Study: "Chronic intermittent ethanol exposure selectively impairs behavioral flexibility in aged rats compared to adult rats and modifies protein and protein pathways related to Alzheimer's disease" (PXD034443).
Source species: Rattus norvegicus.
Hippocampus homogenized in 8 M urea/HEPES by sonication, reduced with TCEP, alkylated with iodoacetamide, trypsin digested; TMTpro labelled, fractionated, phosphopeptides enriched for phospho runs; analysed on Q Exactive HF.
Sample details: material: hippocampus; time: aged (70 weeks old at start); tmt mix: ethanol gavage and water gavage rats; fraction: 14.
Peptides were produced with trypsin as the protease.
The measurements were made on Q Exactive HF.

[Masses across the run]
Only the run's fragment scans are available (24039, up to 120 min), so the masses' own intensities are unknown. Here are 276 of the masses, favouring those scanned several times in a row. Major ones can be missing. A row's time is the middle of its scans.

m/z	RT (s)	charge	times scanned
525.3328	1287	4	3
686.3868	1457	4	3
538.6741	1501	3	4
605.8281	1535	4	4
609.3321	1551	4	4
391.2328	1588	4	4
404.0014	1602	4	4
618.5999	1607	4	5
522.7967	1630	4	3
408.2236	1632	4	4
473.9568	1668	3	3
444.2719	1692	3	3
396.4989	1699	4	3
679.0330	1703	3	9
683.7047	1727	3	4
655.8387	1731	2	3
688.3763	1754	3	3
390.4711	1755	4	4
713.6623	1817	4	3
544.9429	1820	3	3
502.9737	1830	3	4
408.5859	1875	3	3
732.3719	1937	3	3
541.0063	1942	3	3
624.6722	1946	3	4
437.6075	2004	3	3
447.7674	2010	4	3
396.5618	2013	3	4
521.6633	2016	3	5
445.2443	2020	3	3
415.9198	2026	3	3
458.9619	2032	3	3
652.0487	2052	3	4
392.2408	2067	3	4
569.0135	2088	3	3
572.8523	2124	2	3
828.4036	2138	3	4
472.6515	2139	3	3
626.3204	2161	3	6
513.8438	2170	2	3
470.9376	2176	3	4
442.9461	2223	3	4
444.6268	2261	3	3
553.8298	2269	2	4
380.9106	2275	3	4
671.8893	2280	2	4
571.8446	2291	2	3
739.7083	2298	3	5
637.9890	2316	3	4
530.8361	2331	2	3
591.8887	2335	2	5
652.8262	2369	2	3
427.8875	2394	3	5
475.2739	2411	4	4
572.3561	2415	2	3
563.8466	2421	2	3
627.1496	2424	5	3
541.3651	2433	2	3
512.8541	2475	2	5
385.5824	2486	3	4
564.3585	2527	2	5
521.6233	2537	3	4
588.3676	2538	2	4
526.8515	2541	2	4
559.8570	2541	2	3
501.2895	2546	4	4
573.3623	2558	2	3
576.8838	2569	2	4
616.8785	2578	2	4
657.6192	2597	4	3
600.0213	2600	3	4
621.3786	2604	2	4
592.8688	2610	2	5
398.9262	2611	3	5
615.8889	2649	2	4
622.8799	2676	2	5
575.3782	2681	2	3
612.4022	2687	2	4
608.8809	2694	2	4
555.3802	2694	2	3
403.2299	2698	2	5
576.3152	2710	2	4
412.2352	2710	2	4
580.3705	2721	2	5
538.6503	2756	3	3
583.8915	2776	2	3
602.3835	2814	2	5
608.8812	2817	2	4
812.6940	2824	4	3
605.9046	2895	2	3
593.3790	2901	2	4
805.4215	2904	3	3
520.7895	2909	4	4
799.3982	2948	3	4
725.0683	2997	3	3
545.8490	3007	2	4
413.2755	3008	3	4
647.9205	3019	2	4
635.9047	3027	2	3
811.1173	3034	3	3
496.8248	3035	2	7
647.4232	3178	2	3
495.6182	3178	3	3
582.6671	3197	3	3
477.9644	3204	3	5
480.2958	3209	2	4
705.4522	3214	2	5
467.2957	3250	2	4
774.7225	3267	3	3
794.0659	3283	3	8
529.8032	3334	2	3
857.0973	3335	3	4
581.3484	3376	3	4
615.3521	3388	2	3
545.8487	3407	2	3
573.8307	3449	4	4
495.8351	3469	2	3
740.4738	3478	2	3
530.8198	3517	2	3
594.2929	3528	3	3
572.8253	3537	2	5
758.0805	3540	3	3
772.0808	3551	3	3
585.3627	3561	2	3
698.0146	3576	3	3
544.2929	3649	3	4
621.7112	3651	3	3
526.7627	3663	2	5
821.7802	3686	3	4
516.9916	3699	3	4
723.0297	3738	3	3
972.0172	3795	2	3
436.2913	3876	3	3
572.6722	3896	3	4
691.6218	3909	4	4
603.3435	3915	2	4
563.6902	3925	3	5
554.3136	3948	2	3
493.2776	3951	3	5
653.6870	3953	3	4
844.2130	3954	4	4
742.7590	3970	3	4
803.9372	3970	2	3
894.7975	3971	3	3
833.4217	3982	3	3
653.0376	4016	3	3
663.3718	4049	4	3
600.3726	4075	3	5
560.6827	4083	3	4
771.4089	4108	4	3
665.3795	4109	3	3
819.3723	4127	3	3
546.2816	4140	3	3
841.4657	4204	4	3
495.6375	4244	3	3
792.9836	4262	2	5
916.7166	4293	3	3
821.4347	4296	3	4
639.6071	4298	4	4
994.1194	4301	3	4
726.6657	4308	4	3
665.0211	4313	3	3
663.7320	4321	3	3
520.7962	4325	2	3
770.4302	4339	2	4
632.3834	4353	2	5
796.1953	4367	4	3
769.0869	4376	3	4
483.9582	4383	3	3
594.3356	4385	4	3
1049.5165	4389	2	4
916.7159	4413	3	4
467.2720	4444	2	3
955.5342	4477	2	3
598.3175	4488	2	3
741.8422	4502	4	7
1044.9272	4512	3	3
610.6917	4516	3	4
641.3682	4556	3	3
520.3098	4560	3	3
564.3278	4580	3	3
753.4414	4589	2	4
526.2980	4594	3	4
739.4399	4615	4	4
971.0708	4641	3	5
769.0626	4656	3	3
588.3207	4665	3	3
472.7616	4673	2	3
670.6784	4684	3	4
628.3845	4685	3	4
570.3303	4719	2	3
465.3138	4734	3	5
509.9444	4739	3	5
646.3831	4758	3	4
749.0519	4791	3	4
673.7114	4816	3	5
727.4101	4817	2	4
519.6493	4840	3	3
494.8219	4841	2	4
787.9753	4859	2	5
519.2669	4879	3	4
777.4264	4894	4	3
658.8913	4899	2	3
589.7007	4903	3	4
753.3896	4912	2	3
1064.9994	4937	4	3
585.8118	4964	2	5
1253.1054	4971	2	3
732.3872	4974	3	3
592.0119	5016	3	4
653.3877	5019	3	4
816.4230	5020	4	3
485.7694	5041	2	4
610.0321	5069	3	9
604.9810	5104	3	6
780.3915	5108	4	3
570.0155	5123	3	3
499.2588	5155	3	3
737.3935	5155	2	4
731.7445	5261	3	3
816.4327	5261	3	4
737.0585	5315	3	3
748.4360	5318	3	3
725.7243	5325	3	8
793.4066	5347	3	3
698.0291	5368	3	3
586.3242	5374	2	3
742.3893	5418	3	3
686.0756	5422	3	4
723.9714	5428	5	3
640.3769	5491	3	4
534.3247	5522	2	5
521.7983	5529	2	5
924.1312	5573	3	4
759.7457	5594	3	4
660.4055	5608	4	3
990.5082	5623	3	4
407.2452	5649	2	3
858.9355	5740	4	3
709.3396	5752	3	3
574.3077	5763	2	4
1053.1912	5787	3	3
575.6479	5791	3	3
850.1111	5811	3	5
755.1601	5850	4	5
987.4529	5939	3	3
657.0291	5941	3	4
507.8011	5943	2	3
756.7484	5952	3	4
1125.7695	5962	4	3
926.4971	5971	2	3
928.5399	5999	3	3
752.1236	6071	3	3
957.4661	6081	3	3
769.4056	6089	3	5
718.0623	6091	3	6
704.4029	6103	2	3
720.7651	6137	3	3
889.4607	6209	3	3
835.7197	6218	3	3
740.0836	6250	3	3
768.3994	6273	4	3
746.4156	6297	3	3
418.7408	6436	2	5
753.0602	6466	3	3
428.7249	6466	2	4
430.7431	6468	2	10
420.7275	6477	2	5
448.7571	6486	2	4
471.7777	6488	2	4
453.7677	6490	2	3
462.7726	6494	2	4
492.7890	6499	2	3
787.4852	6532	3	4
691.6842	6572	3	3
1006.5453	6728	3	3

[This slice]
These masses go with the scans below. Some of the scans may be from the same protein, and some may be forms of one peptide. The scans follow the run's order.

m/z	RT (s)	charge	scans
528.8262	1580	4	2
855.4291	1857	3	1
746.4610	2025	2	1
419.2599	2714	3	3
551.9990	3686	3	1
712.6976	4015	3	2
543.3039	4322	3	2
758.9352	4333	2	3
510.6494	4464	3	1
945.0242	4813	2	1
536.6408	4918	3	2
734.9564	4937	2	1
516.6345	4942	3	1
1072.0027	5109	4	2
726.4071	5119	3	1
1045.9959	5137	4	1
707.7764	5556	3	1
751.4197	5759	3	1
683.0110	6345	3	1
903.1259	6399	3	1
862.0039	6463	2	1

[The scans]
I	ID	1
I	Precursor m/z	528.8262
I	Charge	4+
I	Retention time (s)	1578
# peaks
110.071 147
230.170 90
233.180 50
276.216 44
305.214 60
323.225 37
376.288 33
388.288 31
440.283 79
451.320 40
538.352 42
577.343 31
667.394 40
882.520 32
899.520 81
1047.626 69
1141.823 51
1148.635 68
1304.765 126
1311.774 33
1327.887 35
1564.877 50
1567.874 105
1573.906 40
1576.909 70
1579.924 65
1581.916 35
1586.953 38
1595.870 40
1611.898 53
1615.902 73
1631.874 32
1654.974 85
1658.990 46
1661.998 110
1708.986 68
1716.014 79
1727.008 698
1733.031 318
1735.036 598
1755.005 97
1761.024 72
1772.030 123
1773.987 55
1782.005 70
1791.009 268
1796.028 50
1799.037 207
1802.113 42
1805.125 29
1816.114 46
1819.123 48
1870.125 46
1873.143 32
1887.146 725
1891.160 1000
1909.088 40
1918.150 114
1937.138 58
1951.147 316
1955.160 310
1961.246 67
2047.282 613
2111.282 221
Peptide call: (tmtpro)-K(tmtpro)K(tmtpro)M(ox)EESK(tmtpro)
Chance of being right: 35%
Competing matches: other, 65%
From: Heat shock protein HSP 90-beta (Hsp90ab1, P34058), if the peptide is right
Fragment ions: 1662.00 is b6+, 305.21 is cleaved tag, 1141.82 is a2+, 538.35 is y2+, 667.39 is y3+, 451.32 is y1+, 1311.77 is y6-CH4SO+

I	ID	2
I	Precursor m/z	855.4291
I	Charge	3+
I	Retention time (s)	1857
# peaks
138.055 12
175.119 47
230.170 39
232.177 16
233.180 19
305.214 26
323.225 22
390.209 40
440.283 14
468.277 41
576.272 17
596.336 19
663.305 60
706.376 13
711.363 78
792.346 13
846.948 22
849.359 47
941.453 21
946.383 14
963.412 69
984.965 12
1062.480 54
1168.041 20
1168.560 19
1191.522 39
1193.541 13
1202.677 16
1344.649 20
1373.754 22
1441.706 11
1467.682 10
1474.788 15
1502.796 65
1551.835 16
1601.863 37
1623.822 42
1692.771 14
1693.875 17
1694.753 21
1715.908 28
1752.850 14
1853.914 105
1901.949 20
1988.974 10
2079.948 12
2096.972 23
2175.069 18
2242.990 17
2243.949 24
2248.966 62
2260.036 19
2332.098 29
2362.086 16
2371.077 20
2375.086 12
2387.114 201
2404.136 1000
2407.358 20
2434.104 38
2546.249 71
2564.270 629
Peptide call: (tmtpro)-YQDTEK(tmtpro)EVNGESGESQR
Chance of being right: 99%
From: Apoptosis, caspase activation inhibitor (Predicted), isoform CRA_a (Aven, A6HP55)
Fragment ions: 2564.27 is precursor+, 1853.91 is y14+, 711.36 is b3+, 963.41 is y9+, 1502.80 is b7+, 663.31 is y6+, 1062.48 is y10+, 175.12 is y1+, 1623.82 is y12+, 468.28 is b1+, 390.21 is y3+, 1191.52 is y11+, 1601.86 is b8+, 1715.91 is b9+, 305.21 is cleaved tag, 1373.75 is b6+, 941.45 is b5+, 596.34 is b2+, 2175.07 is b14+, 576.27 is y5+, 946.38 is y9-NH3+, 440.28 is a1+, 792.35 is y7+, 984.97 is y15++

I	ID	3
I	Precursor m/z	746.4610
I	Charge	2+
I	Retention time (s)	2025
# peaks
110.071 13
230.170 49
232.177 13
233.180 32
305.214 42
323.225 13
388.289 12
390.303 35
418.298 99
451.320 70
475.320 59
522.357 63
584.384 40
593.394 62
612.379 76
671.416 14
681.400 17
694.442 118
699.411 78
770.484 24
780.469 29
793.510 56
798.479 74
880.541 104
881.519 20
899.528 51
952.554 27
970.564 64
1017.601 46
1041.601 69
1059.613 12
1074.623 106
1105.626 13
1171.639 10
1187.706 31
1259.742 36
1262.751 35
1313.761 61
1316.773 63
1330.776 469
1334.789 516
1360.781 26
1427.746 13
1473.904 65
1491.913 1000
Peptide call: (tmtpro)-LGHSVTAAK(tmtpro)
Chance of being right: 99%
From: Sideroflexin-3 (Sfxn3, Q9JHY2)
Fragment ions: 1491.91 is precursor+, 694.44 is y4+, 1074.62 is y8+, 880.54 is y6+, 418.30 is b1+, 699.41 is b4+, 612.38 is b3+, 798.48 is b5+, 451.32 is y1+, 1041.60 is b8+, 970.56 is b7+, 522.36 is y2+, 593.39 is y3+, 475.32 is b2+, 793.51 is y5+, 899.53 is b6+, 1017.60 is y7+, 305.21 is cleaved tag, 584.38 is a3+, 390.30 is a1+, 780.47 is b5-H2O+, 952.55 is b7-H2O+, 770.48 is a5+, 881.52 is b6-H2O+, 681.40 is b4-H2O+, 671.42 is a4+, 110.07 is imm(H)

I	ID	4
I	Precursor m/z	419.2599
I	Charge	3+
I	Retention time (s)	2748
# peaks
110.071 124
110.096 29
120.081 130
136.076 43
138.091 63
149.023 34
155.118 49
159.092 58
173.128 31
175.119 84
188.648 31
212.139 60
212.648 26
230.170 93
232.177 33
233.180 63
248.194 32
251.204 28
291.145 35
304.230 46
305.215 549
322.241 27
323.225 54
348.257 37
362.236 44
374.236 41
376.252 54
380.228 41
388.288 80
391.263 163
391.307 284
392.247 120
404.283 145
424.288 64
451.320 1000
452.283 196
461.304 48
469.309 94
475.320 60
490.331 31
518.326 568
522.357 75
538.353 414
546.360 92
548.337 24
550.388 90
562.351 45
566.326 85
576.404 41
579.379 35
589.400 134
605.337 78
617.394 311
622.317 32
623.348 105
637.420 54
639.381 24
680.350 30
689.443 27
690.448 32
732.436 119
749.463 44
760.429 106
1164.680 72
Peptide call: (tmtpro)-GIAAGMK(tmtpro)
Chance of being right: 50%
Competing matches: other, 50%
From: receptor protein-tyrosine kinase (Ephb2, F1MAJ0) (or a close relative), if the peptide is right
Fragment ions: 451.32 is y1+, 305.22 is cleaved tag, 617.39 is b4+, 589.40 is a4+, 546.36 is b3+, 475.32 is b2+, 362.24 is b1+, 639.38 is y3+

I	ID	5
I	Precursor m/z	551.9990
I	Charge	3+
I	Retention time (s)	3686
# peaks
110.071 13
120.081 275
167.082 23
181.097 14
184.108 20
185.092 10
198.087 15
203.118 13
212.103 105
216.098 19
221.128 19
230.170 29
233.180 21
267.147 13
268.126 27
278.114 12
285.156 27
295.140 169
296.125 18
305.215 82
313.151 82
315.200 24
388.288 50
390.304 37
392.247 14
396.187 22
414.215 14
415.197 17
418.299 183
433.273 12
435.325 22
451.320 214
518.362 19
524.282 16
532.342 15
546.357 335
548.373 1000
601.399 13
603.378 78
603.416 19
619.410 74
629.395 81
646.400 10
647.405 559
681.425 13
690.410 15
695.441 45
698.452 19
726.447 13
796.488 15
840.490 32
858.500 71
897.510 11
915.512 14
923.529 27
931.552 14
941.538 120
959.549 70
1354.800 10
Peptide call: (tmtpro)-LQTPNTFPK(tmtpro)
Chance of being right: 99%
From: Nucleolar and coiled-body phosphoprotein 1 (Nolc1, P41777)
Fragment ions: 548.37 is y2+, 647.41 is b3+, 546.36 is b2+, 120.08 is imm(F), 451.32 is y1+, 418.30 is b1+, 295.14 is int(TPN-H2O), 941.54 is b6-H2O+, 212.10 is int(PN), 305.22 is cleaved tag, 313.15 is int(TPN), 629.40 is b3-H2O+, 619.41 is a3+, 858.50 is b5+, 959.55 is b6+, 695.44 is y3+, 390.30 is a1+, 840.49 is b5-H2O+, 184.11 is int(PN-CO), 518.36 is a2+, 216.10 is int(NT), 796.49 is y4+, 198.09 is int(NT-H2O), 931.55 is a6+, 726.45 is b4-H2O+

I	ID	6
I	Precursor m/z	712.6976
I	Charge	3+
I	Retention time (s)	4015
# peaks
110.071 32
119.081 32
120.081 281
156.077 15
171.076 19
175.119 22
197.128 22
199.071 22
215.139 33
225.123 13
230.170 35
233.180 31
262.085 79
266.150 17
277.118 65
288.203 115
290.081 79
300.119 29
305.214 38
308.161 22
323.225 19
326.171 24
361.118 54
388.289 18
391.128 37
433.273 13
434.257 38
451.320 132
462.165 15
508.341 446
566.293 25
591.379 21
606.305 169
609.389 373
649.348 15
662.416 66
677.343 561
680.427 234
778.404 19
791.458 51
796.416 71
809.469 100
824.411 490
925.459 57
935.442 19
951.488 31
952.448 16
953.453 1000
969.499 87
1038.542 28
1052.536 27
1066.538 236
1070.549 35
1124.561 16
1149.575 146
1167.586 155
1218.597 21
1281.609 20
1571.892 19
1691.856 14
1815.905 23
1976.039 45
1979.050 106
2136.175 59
Peptide call: (tmtpro)-EGDAFELTC(cam)EATGK(tmtpro)
Chance of being right: 99%
From: Cell adhesion molecule 1 (Cadm1, Q6AYP5)
Fragment ions: 953.45 is b6+, 677.34 is b4+, 824.41 is b5+, 508.34 is y2+, 609.39 is y3+, 120.08 is imm(F), 1066.54 is b7+, 680.43 is y4+, 606.31 is b3+, 1167.59 is b8+, 1149.58 is b8-H2O+, 451.32 is y1+, 809.47 is y5+, 969.50 is y6+, 262.09 is int(TC(cam)), 290.08 is int(C(cam)E), 796.42 is a5+, 662.42 is y4-H2O+, 277.12 is int(FE), 925.46 is a6+, 361.12 is int(C(cam)EA), 791.46 is y5-H2O+, 434.26 is b1+, 305.21 is cleaved tag, 391.13 is int(TC(cam)E), 1070.55 is y7+, 215.14 is int(LT), 951.49 is y6-H2O+, 1038.54 is a7+, 1052.54 is y7-H2O+, 197.13 is int(LT-H2O), 591.38 is y3-H2O+, 935.44 is b6-H2O+, 462.17 is int(TC(cam)EA), 649.35 is a4+

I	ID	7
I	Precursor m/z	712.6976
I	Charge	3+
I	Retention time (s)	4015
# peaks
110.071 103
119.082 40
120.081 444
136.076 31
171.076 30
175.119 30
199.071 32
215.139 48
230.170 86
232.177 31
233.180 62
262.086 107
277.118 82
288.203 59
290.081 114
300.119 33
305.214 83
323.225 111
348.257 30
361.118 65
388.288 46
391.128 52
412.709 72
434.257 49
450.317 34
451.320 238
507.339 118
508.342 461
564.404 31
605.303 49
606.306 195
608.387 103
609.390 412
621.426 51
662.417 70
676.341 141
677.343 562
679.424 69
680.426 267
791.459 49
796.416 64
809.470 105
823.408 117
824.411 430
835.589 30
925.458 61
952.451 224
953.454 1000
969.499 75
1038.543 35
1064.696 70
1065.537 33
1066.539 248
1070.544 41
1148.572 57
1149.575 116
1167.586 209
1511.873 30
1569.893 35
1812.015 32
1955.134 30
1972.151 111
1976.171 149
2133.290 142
The same precursor as scan 6 and at about the same time. The peaks in common include scan 6's b8+, y1+, y2+, y3+, y4+, y5+, y6+ and y7+.
Peptide call: (tmtpro)-EGDAFELTC(cam)EATGK(tmtpro)
Chance of being right: 99%
From: Cell adhesion molecule 1 (Cadm1, Q6AYP5)
Fragment ions: 953.45 is b6+, 677.34 is b4+, 508.34 is y2+, 120.08 is imm(F), 824.41 is b5+, 609.39 is y3+, 680.43 is y4+, 1066.54 is b7+, 451.32 is y1+, 1167.59 is b8+, 606.31 is b3+, 823.41 is y12++, 1149.58 is b8-H2O+, 290.08 is int(C(cam)E), 262.09 is int(TC(cam)), 809.47 is y5+, 305.21 is cleaved tag, 277.12 is int(FE), 969.50 is y6+, 662.42 is y4-H2O+, 361.12 is int(C(cam)EA), 796.42 is a5+, 925.46 is a6+, 391.13 is int(TC(cam)E), 434.26 is b1+, 791.46 is y5-H2O+, 215.14 is int(LT), 1070.54 is y7+, 1038.54 is a7+

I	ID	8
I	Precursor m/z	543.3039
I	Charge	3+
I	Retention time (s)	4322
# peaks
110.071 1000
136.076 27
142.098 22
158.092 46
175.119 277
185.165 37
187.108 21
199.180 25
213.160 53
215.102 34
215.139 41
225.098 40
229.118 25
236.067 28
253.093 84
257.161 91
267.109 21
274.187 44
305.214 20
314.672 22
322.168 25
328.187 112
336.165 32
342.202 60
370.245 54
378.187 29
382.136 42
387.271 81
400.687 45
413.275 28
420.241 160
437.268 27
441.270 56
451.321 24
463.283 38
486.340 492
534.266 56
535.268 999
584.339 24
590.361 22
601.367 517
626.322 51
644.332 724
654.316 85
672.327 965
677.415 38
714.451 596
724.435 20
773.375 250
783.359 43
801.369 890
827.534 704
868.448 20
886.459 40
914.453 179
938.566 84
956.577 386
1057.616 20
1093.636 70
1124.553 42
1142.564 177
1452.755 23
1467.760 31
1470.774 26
Peptide call: (tmtpro)-DDHELIDVLVR
Chance of being right: 99%
From: SKI3 subunit of superkiller complex (Skic3, D3ZL50)
Fragment ions: 110.07 is imm(H), 535.27 is b2+, 672.33 is b3+, 801.37 is b4+, 644.33 is a3+, 827.53 is y7+, 714.45 is y6+, 601.37 is y5+, 486.34 is y4+, 956.58 is y8+, 175.12 is y1+, 773.38 is a4+, 914.45 is b5+, 1142.56 is b7+, 420.24 is b1+, 328.19 is int(IDV), 257.16 is y2-NH3+, 654.32 is b3-H2O+, 938.57 is y8-H2O+, 253.09 is int(DH), 387.27 is y3+, 1093.64 is y9+, 342.20 is int(LID), 441.27 is int(LIDV), 370.25 is y3-NH3+, 213.16 is int(VL), 158.09 is y1-NH3+, 274.19 is y2+, 783.36 is b4-H2O+, 382.14 is int(DHE), 1124.55 is b7-H2O+, 225.10 is int(DH-CO), 886.46 is a5+, 185.17 is int(VL-CO), 215.10 is int(DV), 229.12 is int(ID), 584.34 is y5-NH3+, 267.11 is int(HE), 187.11 is int(DV-CO), 305.21 is cleaved tag

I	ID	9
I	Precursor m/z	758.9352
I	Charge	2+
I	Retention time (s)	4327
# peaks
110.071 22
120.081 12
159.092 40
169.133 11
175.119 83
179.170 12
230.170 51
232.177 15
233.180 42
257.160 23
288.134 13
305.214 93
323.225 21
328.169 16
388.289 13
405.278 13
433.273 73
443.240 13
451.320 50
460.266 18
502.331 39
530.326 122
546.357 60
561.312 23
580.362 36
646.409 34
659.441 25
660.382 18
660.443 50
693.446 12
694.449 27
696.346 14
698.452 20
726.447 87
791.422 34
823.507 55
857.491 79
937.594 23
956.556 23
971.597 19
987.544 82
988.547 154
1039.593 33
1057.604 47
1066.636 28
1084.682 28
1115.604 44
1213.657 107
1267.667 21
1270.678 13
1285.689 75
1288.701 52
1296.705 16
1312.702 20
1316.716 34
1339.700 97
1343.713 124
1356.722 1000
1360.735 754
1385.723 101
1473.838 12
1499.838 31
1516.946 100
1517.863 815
Peptide call: (tmtpro)-PQPVMVTWVR
Chance of being right: 99%
From: Cell adhesion molecule 1 (Cadm1, Q6AYP5)
Fragment ions: 530.33 is b2+, 305.21 is cleaved tag, 726.45 is b4+, 175.12 is y1+, 987.54 is y8+, 857.49 is b5+, 1057.60 is b7+, 1115.60 is y9+, 159.09 is imm(W), 502.33 is a2+, 791.42 is y6+, 1039.59 is b7-H2O+, 257.16 is y2-NH3+, 561.31 is y4+, 956.56 is b6+, 698.45 is a4+, 460.27 is y3+, 660.38 is y5+, 443.24 is y3-NH3+

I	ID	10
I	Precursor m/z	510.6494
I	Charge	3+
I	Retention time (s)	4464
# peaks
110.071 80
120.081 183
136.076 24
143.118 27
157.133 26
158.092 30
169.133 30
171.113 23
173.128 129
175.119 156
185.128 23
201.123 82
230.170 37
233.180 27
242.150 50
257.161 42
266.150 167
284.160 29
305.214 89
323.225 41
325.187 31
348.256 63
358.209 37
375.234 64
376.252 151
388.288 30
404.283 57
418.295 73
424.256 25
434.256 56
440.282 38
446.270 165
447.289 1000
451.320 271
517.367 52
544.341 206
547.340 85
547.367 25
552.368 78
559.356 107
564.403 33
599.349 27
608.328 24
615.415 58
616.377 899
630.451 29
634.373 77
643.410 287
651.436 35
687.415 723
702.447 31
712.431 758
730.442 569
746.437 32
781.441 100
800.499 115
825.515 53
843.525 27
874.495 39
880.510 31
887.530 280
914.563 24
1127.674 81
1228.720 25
Peptide call: (tmtpro)-AAPVSLAGLATVR
Chance of being right: 99%
From: DAB2 interacting protein (Dab2ip, A0A8I6A0J3)
Fragment ions: 447.29 is b2+, 616.38 is y6+, 712.43 is b5-H2O+, 687.42 is y7+, 730.44 is b5+, 643.41 is b4+, 887.53 is y9+, 544.34 is b3+, 266.15 is int(PVS-H2O), 446.27 is y4+, 175.12 is y1+, 376.25 is b1+, 173.13 is int(SL-CO), 800.50 is y8+, 559.36 is y5+, 305.21 is cleaved tag, 201.12 is int(SL), 375.23 is y3+, 348.26 is a1+, 615.42 is a4+, 825.52 is b6-H2O+, 242.15 is int(LAG), 257.16 is y2-NH3+, 358.21 is y3-NH3+, 702.45 is a5+, 158.09 is y1-NH3+, 284.16 is int(PVS), 599.35 is y6-NH3+, 143.12 is int(GL-CO), 843.53 is b6+, 157.13 is int(LA-CO), 914.56 is b7+, 185.13 is int(LA), 171.11 is int(GL)

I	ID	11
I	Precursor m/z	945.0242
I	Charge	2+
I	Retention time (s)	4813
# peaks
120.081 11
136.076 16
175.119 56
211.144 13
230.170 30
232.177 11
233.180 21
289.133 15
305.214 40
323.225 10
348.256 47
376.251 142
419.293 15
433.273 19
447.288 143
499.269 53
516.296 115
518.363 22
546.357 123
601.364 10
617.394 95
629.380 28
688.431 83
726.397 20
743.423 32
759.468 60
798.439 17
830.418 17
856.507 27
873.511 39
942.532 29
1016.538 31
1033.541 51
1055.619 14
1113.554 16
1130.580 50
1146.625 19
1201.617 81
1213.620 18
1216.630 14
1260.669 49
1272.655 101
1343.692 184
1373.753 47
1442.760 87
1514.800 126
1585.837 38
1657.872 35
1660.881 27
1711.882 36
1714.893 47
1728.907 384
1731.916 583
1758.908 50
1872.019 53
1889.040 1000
Peptide call: (tmtpro)-AAVAAANC(cam)INIPLMR
Chance of being right: 99%
From: Sideroflexin-3 (Sfxn3, Q9JHY2) (or a close relative)
Fragment ions: 1889.04 is precursor+, 1343.69 is y12+, 447.29 is b2+, 376.25 is b1+, 546.36 is b3+, 516.30 is y4+, 1272.66 is y11+, 617.39 is b4+, 1442.76 is y13+, 688.43 is b5+, 1201.62 is y10+, 759.47 is b6+, 175.12 is y1+, 499.27 is y4-NH3+, 1033.54 is b8+, 1130.58 is y9+, 1260.67 is b10+, 348.26 is a1+, 1373.75 is b11+, 305.21 is cleaved tag, 873.51 is b7+, 743.42 is y6+, 1016.54 is y8+, 629.38 is y5+, 856.51 is y7+, 518.36 is a3+, 726.40 is y6-NH3+, 1146.63 is b9+, 1113.55 is y9-NH3+, 419.29 is a2+, 289.13 is y2-NH3+, 211.14 is int(IP)

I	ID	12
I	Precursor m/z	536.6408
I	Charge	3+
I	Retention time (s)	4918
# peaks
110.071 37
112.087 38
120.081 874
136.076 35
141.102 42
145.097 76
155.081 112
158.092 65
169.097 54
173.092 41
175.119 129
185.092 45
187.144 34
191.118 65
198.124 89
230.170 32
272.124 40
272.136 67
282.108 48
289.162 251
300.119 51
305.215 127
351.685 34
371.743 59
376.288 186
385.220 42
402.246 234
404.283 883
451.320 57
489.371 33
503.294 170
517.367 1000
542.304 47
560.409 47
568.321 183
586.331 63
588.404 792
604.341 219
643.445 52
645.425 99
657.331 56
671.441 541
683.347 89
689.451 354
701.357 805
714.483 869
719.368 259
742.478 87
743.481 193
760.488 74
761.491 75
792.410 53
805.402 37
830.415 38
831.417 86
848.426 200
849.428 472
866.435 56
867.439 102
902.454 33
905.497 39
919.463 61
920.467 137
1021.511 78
Peptide call: unidentified

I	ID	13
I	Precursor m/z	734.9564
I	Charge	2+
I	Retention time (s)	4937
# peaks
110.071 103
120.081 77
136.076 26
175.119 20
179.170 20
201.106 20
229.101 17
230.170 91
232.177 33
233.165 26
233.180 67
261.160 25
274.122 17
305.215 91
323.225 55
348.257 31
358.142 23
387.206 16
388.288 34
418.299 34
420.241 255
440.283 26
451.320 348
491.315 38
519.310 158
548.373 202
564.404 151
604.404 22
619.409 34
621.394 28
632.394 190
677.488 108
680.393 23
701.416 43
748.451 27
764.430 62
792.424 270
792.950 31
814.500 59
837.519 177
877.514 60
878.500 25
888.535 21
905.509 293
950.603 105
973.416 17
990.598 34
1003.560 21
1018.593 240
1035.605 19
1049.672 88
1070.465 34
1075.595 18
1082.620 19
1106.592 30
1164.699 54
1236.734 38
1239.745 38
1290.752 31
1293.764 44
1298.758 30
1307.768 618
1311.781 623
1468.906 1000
Peptide call: (tmtpro)-DVLC(cam)LIK(tmtpro)
Chance of being right: 99%
From: Nucleoporin 160 (Nup160, D3ZBL6)
Fragment ions: 1468.91 is precursor+, 451.32 is y1+, 905.51 is b5+, 792.42 is b4+, 420.24 is b1+, 1018.59 is b6+, 632.39 is b3+, 837.52 is y4+, 519.31 is b2+, 564.40 is y2+, 677.49 is y3+, 950.60 is y5+, 305.22 is cleaved tag, 1049.67 is y6+, 764.43 is a4+, 877.51 is a5+, 491.32 is a2+, 990.60 is a6+, 604.40 is a3+, 387.21 is int(LC(cam)L)

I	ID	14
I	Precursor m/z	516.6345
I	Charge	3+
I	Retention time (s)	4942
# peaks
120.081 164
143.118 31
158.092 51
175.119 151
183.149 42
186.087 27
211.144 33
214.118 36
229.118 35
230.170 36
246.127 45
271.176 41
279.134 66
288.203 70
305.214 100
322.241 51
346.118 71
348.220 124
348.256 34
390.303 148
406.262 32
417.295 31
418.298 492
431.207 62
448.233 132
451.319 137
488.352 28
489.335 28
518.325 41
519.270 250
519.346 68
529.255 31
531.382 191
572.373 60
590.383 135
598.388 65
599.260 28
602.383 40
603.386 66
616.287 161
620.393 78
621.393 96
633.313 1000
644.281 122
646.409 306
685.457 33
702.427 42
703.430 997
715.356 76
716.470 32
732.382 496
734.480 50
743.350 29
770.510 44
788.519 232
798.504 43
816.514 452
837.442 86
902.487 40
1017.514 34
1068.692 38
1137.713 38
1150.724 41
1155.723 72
Peptide call: (tmtpro)-LIDGLVNAC(cam)IR
Chance of being right: 99%
From: Transmembrane protein 94 (Tmem94, A0A8I6AA40)
Fragment ions: 633.31 is y5+, 703.43 is b4+, 732.38 is y6+, 418.30 is b1+, 816.51 is b5+, 646.41 is b3+, 519.27 is y4+, 788.52 is a5+, 531.38 is b2+, 616.29 is y5-NH3+, 175.12 is y1+, 390.30 is a1+, 448.23 is y3+, 305.21 is cleaved tag, 715.36 is y6-NH3+, 346.12 is int(NAC(cam)), 288.20 is y2+, 431.21 is y3-NH3+, 158.09 is y1-NH3+, 798.50 is b5-H2O+, 271.18 is y2-NH3+, 902.49 is y8+, 214.12 is int(VN), 229.12 is int(ID), 1017.51 is y9+, 186.09 is int(NA)

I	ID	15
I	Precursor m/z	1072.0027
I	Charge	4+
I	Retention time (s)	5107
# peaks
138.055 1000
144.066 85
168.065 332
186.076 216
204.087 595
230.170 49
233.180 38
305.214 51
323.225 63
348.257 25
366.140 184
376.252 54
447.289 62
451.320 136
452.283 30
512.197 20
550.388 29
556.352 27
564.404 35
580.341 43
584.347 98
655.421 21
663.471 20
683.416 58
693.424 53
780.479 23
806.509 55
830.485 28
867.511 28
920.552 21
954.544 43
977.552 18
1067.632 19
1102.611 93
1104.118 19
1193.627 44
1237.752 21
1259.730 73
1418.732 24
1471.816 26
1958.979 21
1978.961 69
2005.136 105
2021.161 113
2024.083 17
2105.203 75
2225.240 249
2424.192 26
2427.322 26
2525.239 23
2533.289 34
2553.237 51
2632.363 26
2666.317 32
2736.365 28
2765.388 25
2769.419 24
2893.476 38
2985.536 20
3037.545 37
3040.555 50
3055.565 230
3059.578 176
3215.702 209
Peptide call: (tmtpro)-FQLLNFSSSELK(tmtpro) plus an N-glycan near 2264 Da; its composition is open
Chance of being right: 90%
From: Cell adhesion molecule 1 (Cadm1, Q6AYP5)
Fragment ions: 138.06 is HexNAc fragment, 204.09 is HexNAc, 168.07 is HexNAc-2H2O, 186.08 is HexNAc-H2O, 366.14 is HexHexNAc, 451.32 is y1+, 2021.16 is Y0+, 144.07 is HexNAc fragment, 806.51 is b4+, 693.42 is b3+, 305.21 is cleaved tag, 580.34 is b2+, 954.54 is y6+, 564.40 is y2+, 452.28 is b1+, 867.51 is y5+, 2427.32 is Y2+, 780.48 is y4+, 920.55 is b5+, 512.20 is HexHexNAcFuc

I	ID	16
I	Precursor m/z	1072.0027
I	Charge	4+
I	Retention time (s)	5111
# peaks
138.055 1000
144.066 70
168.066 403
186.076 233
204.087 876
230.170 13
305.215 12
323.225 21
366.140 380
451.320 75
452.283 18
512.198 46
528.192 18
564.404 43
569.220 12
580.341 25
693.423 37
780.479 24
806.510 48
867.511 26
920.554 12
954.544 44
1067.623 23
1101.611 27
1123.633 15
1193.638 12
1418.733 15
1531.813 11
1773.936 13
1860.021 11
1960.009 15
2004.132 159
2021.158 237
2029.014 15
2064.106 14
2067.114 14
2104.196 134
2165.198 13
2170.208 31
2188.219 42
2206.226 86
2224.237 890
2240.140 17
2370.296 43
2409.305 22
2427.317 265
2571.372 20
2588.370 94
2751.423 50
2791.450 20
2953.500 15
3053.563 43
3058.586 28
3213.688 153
Peptide call: (tmtpro)-FQLLNFSSSELK(tmtpro) plus an N-glycan near 2264 Da; its composition is open
Chance of being right: 90%
From: Cell adhesion molecule 1 (Cadm1, Q6AYP5)
Fragment ions: 138.06 is HexNAc fragment, 2224.24 is Y1+, 204.09 is HexNAc, 168.07 is HexNAc-2H2O, 366.14 is HexHexNAc, 2427.32 is Y2+, 2021.16 is Y0+, 186.08 is HexNAc-H2O, 451.32 is y1+, 144.07 is HexNAc fragment, 2751.42 is Y4+, 806.51 is b4+, 512.20 is HexHexNAcFuc, 954.54 is y6+, 2370.30 is Y1+Fuc+, 564.40 is y2+, 693.42 is b3+, 1101.61 is y7+, 867.51 is y5+, 580.34 is b2+, 780.48 is y4+, 1067.62 is b6+, 528.19 is Hex2HexNAc, 452.28 is b1+, 920.55 is b5+, 305.22 is cleaved tag

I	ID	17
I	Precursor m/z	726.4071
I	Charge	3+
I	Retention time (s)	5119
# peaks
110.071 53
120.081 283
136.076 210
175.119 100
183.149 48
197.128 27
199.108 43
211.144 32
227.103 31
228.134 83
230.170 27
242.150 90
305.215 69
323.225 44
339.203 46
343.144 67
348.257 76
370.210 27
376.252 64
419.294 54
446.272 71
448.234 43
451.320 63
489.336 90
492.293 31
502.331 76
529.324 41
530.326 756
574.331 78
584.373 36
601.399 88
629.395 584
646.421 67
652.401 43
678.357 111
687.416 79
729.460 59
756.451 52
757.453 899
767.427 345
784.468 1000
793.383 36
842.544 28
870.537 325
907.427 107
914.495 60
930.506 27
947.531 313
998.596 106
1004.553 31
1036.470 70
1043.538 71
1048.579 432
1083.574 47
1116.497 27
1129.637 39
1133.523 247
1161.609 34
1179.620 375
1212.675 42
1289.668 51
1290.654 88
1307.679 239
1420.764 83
Peptide call: (tmtpro)-PQVQIQMTYPLQGLTR
Chance of being right: 99%
From: Cell adhesion molecule 1 (Cadm1, Q6AYP5)
Fragment ions: 784.47 is y7+, 757.45 is b4+, 530.33 is b2+, 629.40 is b3+, 1048.58 is y9+, 1179.62 is y10+, 870.54 is b5+, 947.53 is y8+, 1307.68 is y11+, 136.08 is imm(Y), 998.60 is b6+, 175.12 is y1+, 242.15 is int(QI), 601.40 is a3+, 1290.65 is y11-NH3+, 1420.76 is y12+, 228.13 is int(QV), 687.42 is y6+, 574.33 is y5+, 502.33 is a2+, 446.27 is y4+, 305.22 is cleaved tag, 729.46 is a4+, 1289.67 is y11-H2O+, 183.15 is int(PL-CO), 339.20 is int(PLQ), 1212.68 is b8-H2O+, 1129.64 is b7+, 1161.61 is y10-H2O+, 211.14 is int(PL), 842.54 is a5+, 930.51 is y8-NH3+, 370.21 is int(QIQ)

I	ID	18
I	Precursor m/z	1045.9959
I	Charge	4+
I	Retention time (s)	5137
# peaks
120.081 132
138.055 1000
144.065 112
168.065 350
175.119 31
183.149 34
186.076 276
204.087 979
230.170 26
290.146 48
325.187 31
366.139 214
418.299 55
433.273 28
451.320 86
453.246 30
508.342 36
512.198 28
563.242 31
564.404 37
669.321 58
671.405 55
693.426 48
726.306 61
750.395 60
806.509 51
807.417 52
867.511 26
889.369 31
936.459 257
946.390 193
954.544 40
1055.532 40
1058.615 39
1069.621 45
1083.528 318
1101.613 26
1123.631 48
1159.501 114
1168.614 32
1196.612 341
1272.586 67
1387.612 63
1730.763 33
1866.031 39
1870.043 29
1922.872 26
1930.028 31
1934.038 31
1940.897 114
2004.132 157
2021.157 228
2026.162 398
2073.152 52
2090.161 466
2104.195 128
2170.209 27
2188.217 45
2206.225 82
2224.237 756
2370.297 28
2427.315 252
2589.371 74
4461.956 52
Peptide call: (tmtpro)-FQLLNFSSSELK(tmtpro) with an N-glycan of about 2159 Da, composition not settled, taking the precursor as the M+1 isotope peak
Chance of being right: 90%
From: Cell adhesion molecule 1 (Cadm1, Q6AYP5)
Fragment ions: 138.06 is HexNAc fragment, 204.09 is HexNAc, 2224.24 is Y1+, 168.07 is HexNAc-2H2O, 186.08 is HexNAc-H2O, 2427.32 is Y2+, 2021.16 is Y0+, 366.14 is HexHexNAc, 120.08 is imm(F), 144.07 is HexNAc fragment, 451.32 is y1+, 2589.37 is Y3+, 806.51 is b4+, 693.43 is b3+, 954.54 is y6+, 564.40 is y2+, 2370.30 is Y1+Fuc+, 512.20 is HexHexNAcFuc, 1101.61 is y7+, 867.51 is y5+

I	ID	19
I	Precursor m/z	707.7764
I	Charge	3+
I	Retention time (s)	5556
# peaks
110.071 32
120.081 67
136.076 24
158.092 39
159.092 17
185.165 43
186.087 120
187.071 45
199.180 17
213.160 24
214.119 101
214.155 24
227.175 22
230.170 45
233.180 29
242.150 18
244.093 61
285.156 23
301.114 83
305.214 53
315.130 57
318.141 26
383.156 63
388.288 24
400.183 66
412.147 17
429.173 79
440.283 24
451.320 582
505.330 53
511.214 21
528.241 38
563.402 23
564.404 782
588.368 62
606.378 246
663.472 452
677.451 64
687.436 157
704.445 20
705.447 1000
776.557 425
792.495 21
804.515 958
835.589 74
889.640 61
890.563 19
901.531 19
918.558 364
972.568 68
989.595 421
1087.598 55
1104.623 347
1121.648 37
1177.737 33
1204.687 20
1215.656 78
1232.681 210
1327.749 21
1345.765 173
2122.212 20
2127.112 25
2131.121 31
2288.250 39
Peptide call: (tmtpro)-LSTVVNADQILVIK(tmtpro)
Chance of being right: 99%
From: ATP-binding cassette sub-family B member 6 (Abcb6, O70595)
Fragment ions: 705.45 is b4+, 804.52 is b5+, 564.40 is y2+, 451.32 is y1+, 663.47 is y3+, 776.56 is y4+, 989.60 is b7+, 918.56 is b6+, 1104.62 is b8+, 606.38 is b3+, 1232.68 is b9+, 1345.77 is b10+, 687.44 is b4-H2O+, 186.09 is int(NA), 214.12 is int(VN), 301.11 is int(NAD), 429.17 is int(NADQ), 1215.66 is b9-NH3+, 972.57 is b7-NH3+, 400.18 is int(VNAD), 677.45 is a4+, 588.37 is b3-H2O+, 889.64 is y5+, 244.09 is int(DQ), 315.13 is int(ADQ), 1087.60 is b8-NH3+, 505.33 is b2+, 305.21 is cleaved tag, 187.07 is int(AD), 185.17 is int(LV-CO), 158.09 is int(NA-CO), 213.16 is int(LV), 214.16 is int(QI-CO), 285.16 is int(VNA), 227.18 is int(IL), 1327.75 is b10-H2O+, 1204.69 is a9+, 890.56 is a6+, 901.53 is b6-NH3+, 242.15 is int(QI), 199.18 is int(IL-CO)

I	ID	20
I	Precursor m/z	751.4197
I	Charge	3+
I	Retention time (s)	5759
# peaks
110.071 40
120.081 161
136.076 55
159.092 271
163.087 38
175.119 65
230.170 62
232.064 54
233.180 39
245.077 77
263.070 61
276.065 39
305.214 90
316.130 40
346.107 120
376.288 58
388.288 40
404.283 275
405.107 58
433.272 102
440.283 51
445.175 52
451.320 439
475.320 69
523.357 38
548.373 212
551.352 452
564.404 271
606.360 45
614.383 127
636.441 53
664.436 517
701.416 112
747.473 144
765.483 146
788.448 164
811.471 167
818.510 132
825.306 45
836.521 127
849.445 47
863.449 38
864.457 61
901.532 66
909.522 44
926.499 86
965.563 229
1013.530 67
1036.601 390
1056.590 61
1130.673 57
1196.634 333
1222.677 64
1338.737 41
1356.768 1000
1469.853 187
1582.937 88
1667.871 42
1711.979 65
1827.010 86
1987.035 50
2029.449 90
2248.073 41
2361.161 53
Peptide call: (tmtpro)-VFLTAEAWELSSYK(tmtpro)
Chance of being right: 99%
From: Sorting nexin 7 (Snx7, F7EXP7)
Fragment ions: 664.44 is b3+, 551.35 is b2+, 451.32 is y1+, 1036.60 is b7+, 404.28 is b1+, 159.09 is imm(W), 965.56 is b6+, 788.45 is y4+, 120.08 is imm(F), 765.48 is b4+, 747.47 is b4-H2O+, 818.51 is b5-H2O+, 614.38 is y2+, 836.52 is b5+, 701.42 is y3+, 305.21 is cleaved tag, 901.53 is y5+, 1222.68 is b8+, 376.29 is a1+, 136.08 is imm(Y), 636.44 is a3+, 316.13 is int(WE), 523.36 is a2+

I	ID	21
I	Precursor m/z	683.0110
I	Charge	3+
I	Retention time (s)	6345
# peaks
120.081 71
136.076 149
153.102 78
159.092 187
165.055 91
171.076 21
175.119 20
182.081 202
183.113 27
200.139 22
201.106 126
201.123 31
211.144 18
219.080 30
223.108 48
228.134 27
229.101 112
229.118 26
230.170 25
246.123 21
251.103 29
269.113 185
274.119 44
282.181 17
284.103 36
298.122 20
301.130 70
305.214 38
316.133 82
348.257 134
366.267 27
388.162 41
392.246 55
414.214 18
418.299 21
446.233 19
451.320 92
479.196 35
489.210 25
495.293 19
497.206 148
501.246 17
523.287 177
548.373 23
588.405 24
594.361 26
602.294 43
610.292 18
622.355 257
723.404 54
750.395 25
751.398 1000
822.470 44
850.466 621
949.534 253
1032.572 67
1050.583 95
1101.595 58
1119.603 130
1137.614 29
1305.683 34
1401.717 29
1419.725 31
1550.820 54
Peptide call: (tmtpro)-SMVEVVTSWNLPMSY
Chance of being right: 99%
From: Protein-serine O-palmitoleoyltransferase porcupine (Porcn, A0A8I5Y6B0)
Fragment ions: 751.40 is b4+, 850.47 is b5+, 622.36 is b3+, 949.53 is b6+, 182.08 is y1+, 159.09 is imm(W), 269.11 is y2+, 523.29 is b2+, 136.08 is imm(Y), 497.21 is y4+, 1119.60 is b8-H2O+, 201.11 is int(PM-CO), 229.10 is int(PM), 1050.58 is b7+, 316.13 is int(PMS), 301.13 is int(WN), 1032.57 is b7-H2O+, 392.25 is b1+, 723.40 is a4+, 1550.82 is b11+, 822.47 is a5+, 274.12 is int(SW), 388.16 is int(SWN), 305.21 is cleaved tag, 479.20 is y4-H2O+, 1305.68 is b9-H2O+, 1419.73 is b10-H2O+, 201.12 is int(VT), 219.08 is int(MS), 251.10 is y2-H2O+, 1137.61 is b8+, 228.13 is int(NL), 183.11 is int(VT-H2O), 594.36 is a3+, 229.12 is int(VE), 489.21 is int(TSWN), 200.14 is int(NL-CO), 246.12 is int(SW-CO), 298.12 is int(PMS-H2O), 495.29 is a2+, 414.21 is int(WNL), 610.29 is y5+, 211.14 is int(LP), 501.25 is int(SWNL)

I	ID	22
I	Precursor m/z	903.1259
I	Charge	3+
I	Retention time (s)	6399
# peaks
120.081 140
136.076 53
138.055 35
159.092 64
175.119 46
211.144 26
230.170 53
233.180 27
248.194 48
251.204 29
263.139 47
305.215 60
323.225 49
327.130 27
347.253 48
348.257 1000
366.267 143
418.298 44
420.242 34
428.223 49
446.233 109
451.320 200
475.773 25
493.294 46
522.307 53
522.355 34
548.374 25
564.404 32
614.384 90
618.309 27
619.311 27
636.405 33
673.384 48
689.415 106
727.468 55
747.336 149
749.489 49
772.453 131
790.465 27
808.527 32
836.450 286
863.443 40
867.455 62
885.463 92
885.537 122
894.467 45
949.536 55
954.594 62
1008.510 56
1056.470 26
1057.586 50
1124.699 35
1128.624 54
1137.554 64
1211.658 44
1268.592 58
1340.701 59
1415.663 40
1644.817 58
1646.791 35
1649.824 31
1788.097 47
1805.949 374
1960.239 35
Peptide call: (tmtpro)-STPVM(ox)IITEFMENGSLDSFLR
Chance of being right: 99%
From: receptor protein-tyrosine kinase (Ephb2, F1MAJ0)
Fragment ions: 836.45 is b5+, 120.08 is imm(F), 772.45 is b5-CH4SO+, 885.54 is b6-CH4SO+, 689.42 is b4+, 1137.55 is y10+, 305.22 is cleaved tag, 1268.59 is y11+, 1008.51 is y9+, 949.54 is b6+, 522.31 is y4+, 493.29 is b2+, 175.12 is y1+, 894.47 is y8+, 1415.66 is y12+

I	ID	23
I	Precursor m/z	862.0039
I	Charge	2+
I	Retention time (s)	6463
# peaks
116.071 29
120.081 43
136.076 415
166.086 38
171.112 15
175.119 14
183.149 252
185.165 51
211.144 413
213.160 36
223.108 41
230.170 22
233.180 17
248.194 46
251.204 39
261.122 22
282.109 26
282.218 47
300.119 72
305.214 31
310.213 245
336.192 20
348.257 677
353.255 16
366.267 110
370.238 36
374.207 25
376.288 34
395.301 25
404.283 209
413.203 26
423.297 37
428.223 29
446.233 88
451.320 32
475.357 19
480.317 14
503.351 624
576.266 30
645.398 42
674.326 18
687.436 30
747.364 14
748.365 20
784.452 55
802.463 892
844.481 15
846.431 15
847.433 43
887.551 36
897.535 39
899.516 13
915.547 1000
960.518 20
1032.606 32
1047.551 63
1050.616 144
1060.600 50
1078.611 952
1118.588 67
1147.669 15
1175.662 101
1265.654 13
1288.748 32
Peptide call: (tmtpro)-VVPSDLYPLVLGF
Chance of being right: 99%
From: Nucleolar and coiled-body phosphoprotein 1 (Nolc1, P41777)
Fragment ions: 915.55 is b6+, 1078.61 is b7+, 802.46 is b5+, 503.35 is b2+, 136.08 is imm(Y), 211.14 is int(PL), 183.15 is int(PL-CO), 310.21 is int(PLV), 404.28 is b1+, 1050.62 is a7+, 1175.66 is b8+, 300.12 is int(PSD), 784.45 is b5-H2O+, 185.17 is int(LV-CO), 1060.60 is b7-H2O+, 120.08 is imm(F), 645.40 is y6+, 223.11 is y2+, 897.54 is b6-H2O+, 166.09 is y1+, 423.30 is int(PLVL), 213.16 is int(LV), 887.55 is a6+, 376.29 is a1+, 1288.75 is b9+, 305.21 is cleaved tag, 576.27 is int(PSDLY), 687.44 is b4+, 413.20 is int(PSDL), 282.11 is int(PSD-H2O), 374.21 is int(LYP), 261.12 is int(YP), 336.19 is y3+, 475.36 is a2+, 171.11 is int(LG), 1147.67 is a8+, 480.32 is int(PLVLG)

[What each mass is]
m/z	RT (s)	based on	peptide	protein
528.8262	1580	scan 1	(tmtpro)-K(tmtpro)K(tmtpro)M(ox)EESK(tmtpro) (only a guess)	Hsp90ab1, if the peptide is right
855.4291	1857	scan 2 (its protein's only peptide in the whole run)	(tmtpro)-YQDTEK(tmtpro)EVNGESGESQR	Aven (rests on one peptide)
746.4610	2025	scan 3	(tmtpro)-LGHSVTAAK(tmtpro)	Sfxn3
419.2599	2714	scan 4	(tmtpro)-GIAAGMK(tmtpro) (uncertain)	Ephb2 (or a close relative), if the peptide is right
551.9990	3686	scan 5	(tmtpro)-LQTPNTFPK(tmtpro)	Nolc1
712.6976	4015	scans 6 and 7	(tmtpro)-EGDAFELTC(cam)EATGK(tmtpro)	Cadm1
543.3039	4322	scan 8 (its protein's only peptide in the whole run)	(tmtpro)-DDHELIDVLVR	Skic3 (rests on one peptide)
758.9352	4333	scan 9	(tmtpro)-PQPVMVTWVR	Cadm1
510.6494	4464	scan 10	(tmtpro)-AAPVSLAGLATVR	Dab2ip
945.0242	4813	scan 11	(tmtpro)-AAVAAANC(cam)INIPLMR	Sfxn3 (or a close relative)
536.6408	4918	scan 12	not assigned	-
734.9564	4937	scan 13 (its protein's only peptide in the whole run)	(tmtpro)-DVLC(cam)LIK(tmtpro)	Nup160 (rests on one peptide)
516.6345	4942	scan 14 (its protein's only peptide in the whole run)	(tmtpro)-LIDGLVNAC(cam)IR	Tmem94 (rests on one peptide)
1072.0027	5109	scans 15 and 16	(tmtpro)-FQLLNFSSSELK(tmtpro) plus an N-glycan near 2264 Da; its composition is open	Cadm1
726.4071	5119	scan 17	(tmtpro)-PQVQIQMTYPLQGLTR	Cadm1
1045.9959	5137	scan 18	(tmtpro)-FQLLNFSSSELK(tmtpro) with an N-glycan of about 2159 Da, composition not settled, taking the precursor as the M+1 isotope peak	Cadm1
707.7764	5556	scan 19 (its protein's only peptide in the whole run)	(tmtpro)-LSTVVNADQILVIK(tmtpro)	Abcb6 (rests on one peptide)
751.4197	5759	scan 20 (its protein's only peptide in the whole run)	(tmtpro)-VFLTAEAWELSSYK(tmtpro)	Snx7 (rests on one peptide)
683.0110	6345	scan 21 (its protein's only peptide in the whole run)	(tmtpro)-SMVEVVTSWNLPMSY	Porcn (rests on one peptide)
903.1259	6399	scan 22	(tmtpro)-STPVM(ox)IITEFMENGSLDSFLR	Ephb2
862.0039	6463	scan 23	(tmtpro)-VVPSDLYPLVLGF	Nolc1

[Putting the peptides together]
- Scans 3 and 11: 2 peptides of Sideroflexin-3 (Sfxn3, Q9JHY2). These scans cover residues 182-196 and 214-222 of its 321 residues. 1 of the peptides could also come from a close relative.
- Scans 5 and 23: 2 peptides of Nucleolar and coiled-body phosphoprotein 1 (Nolc1, P41777). These scans cover residues 9-21 and 610-618 of its 704 residues.
- Scans 6, 7, 9, 15, 16, 17 and 18: 4 peptides of Cell adhesion molecule 1 (Cadm1, Q6AYP5). These scans cover residues 100-111 and 246-285 of its 476 residues.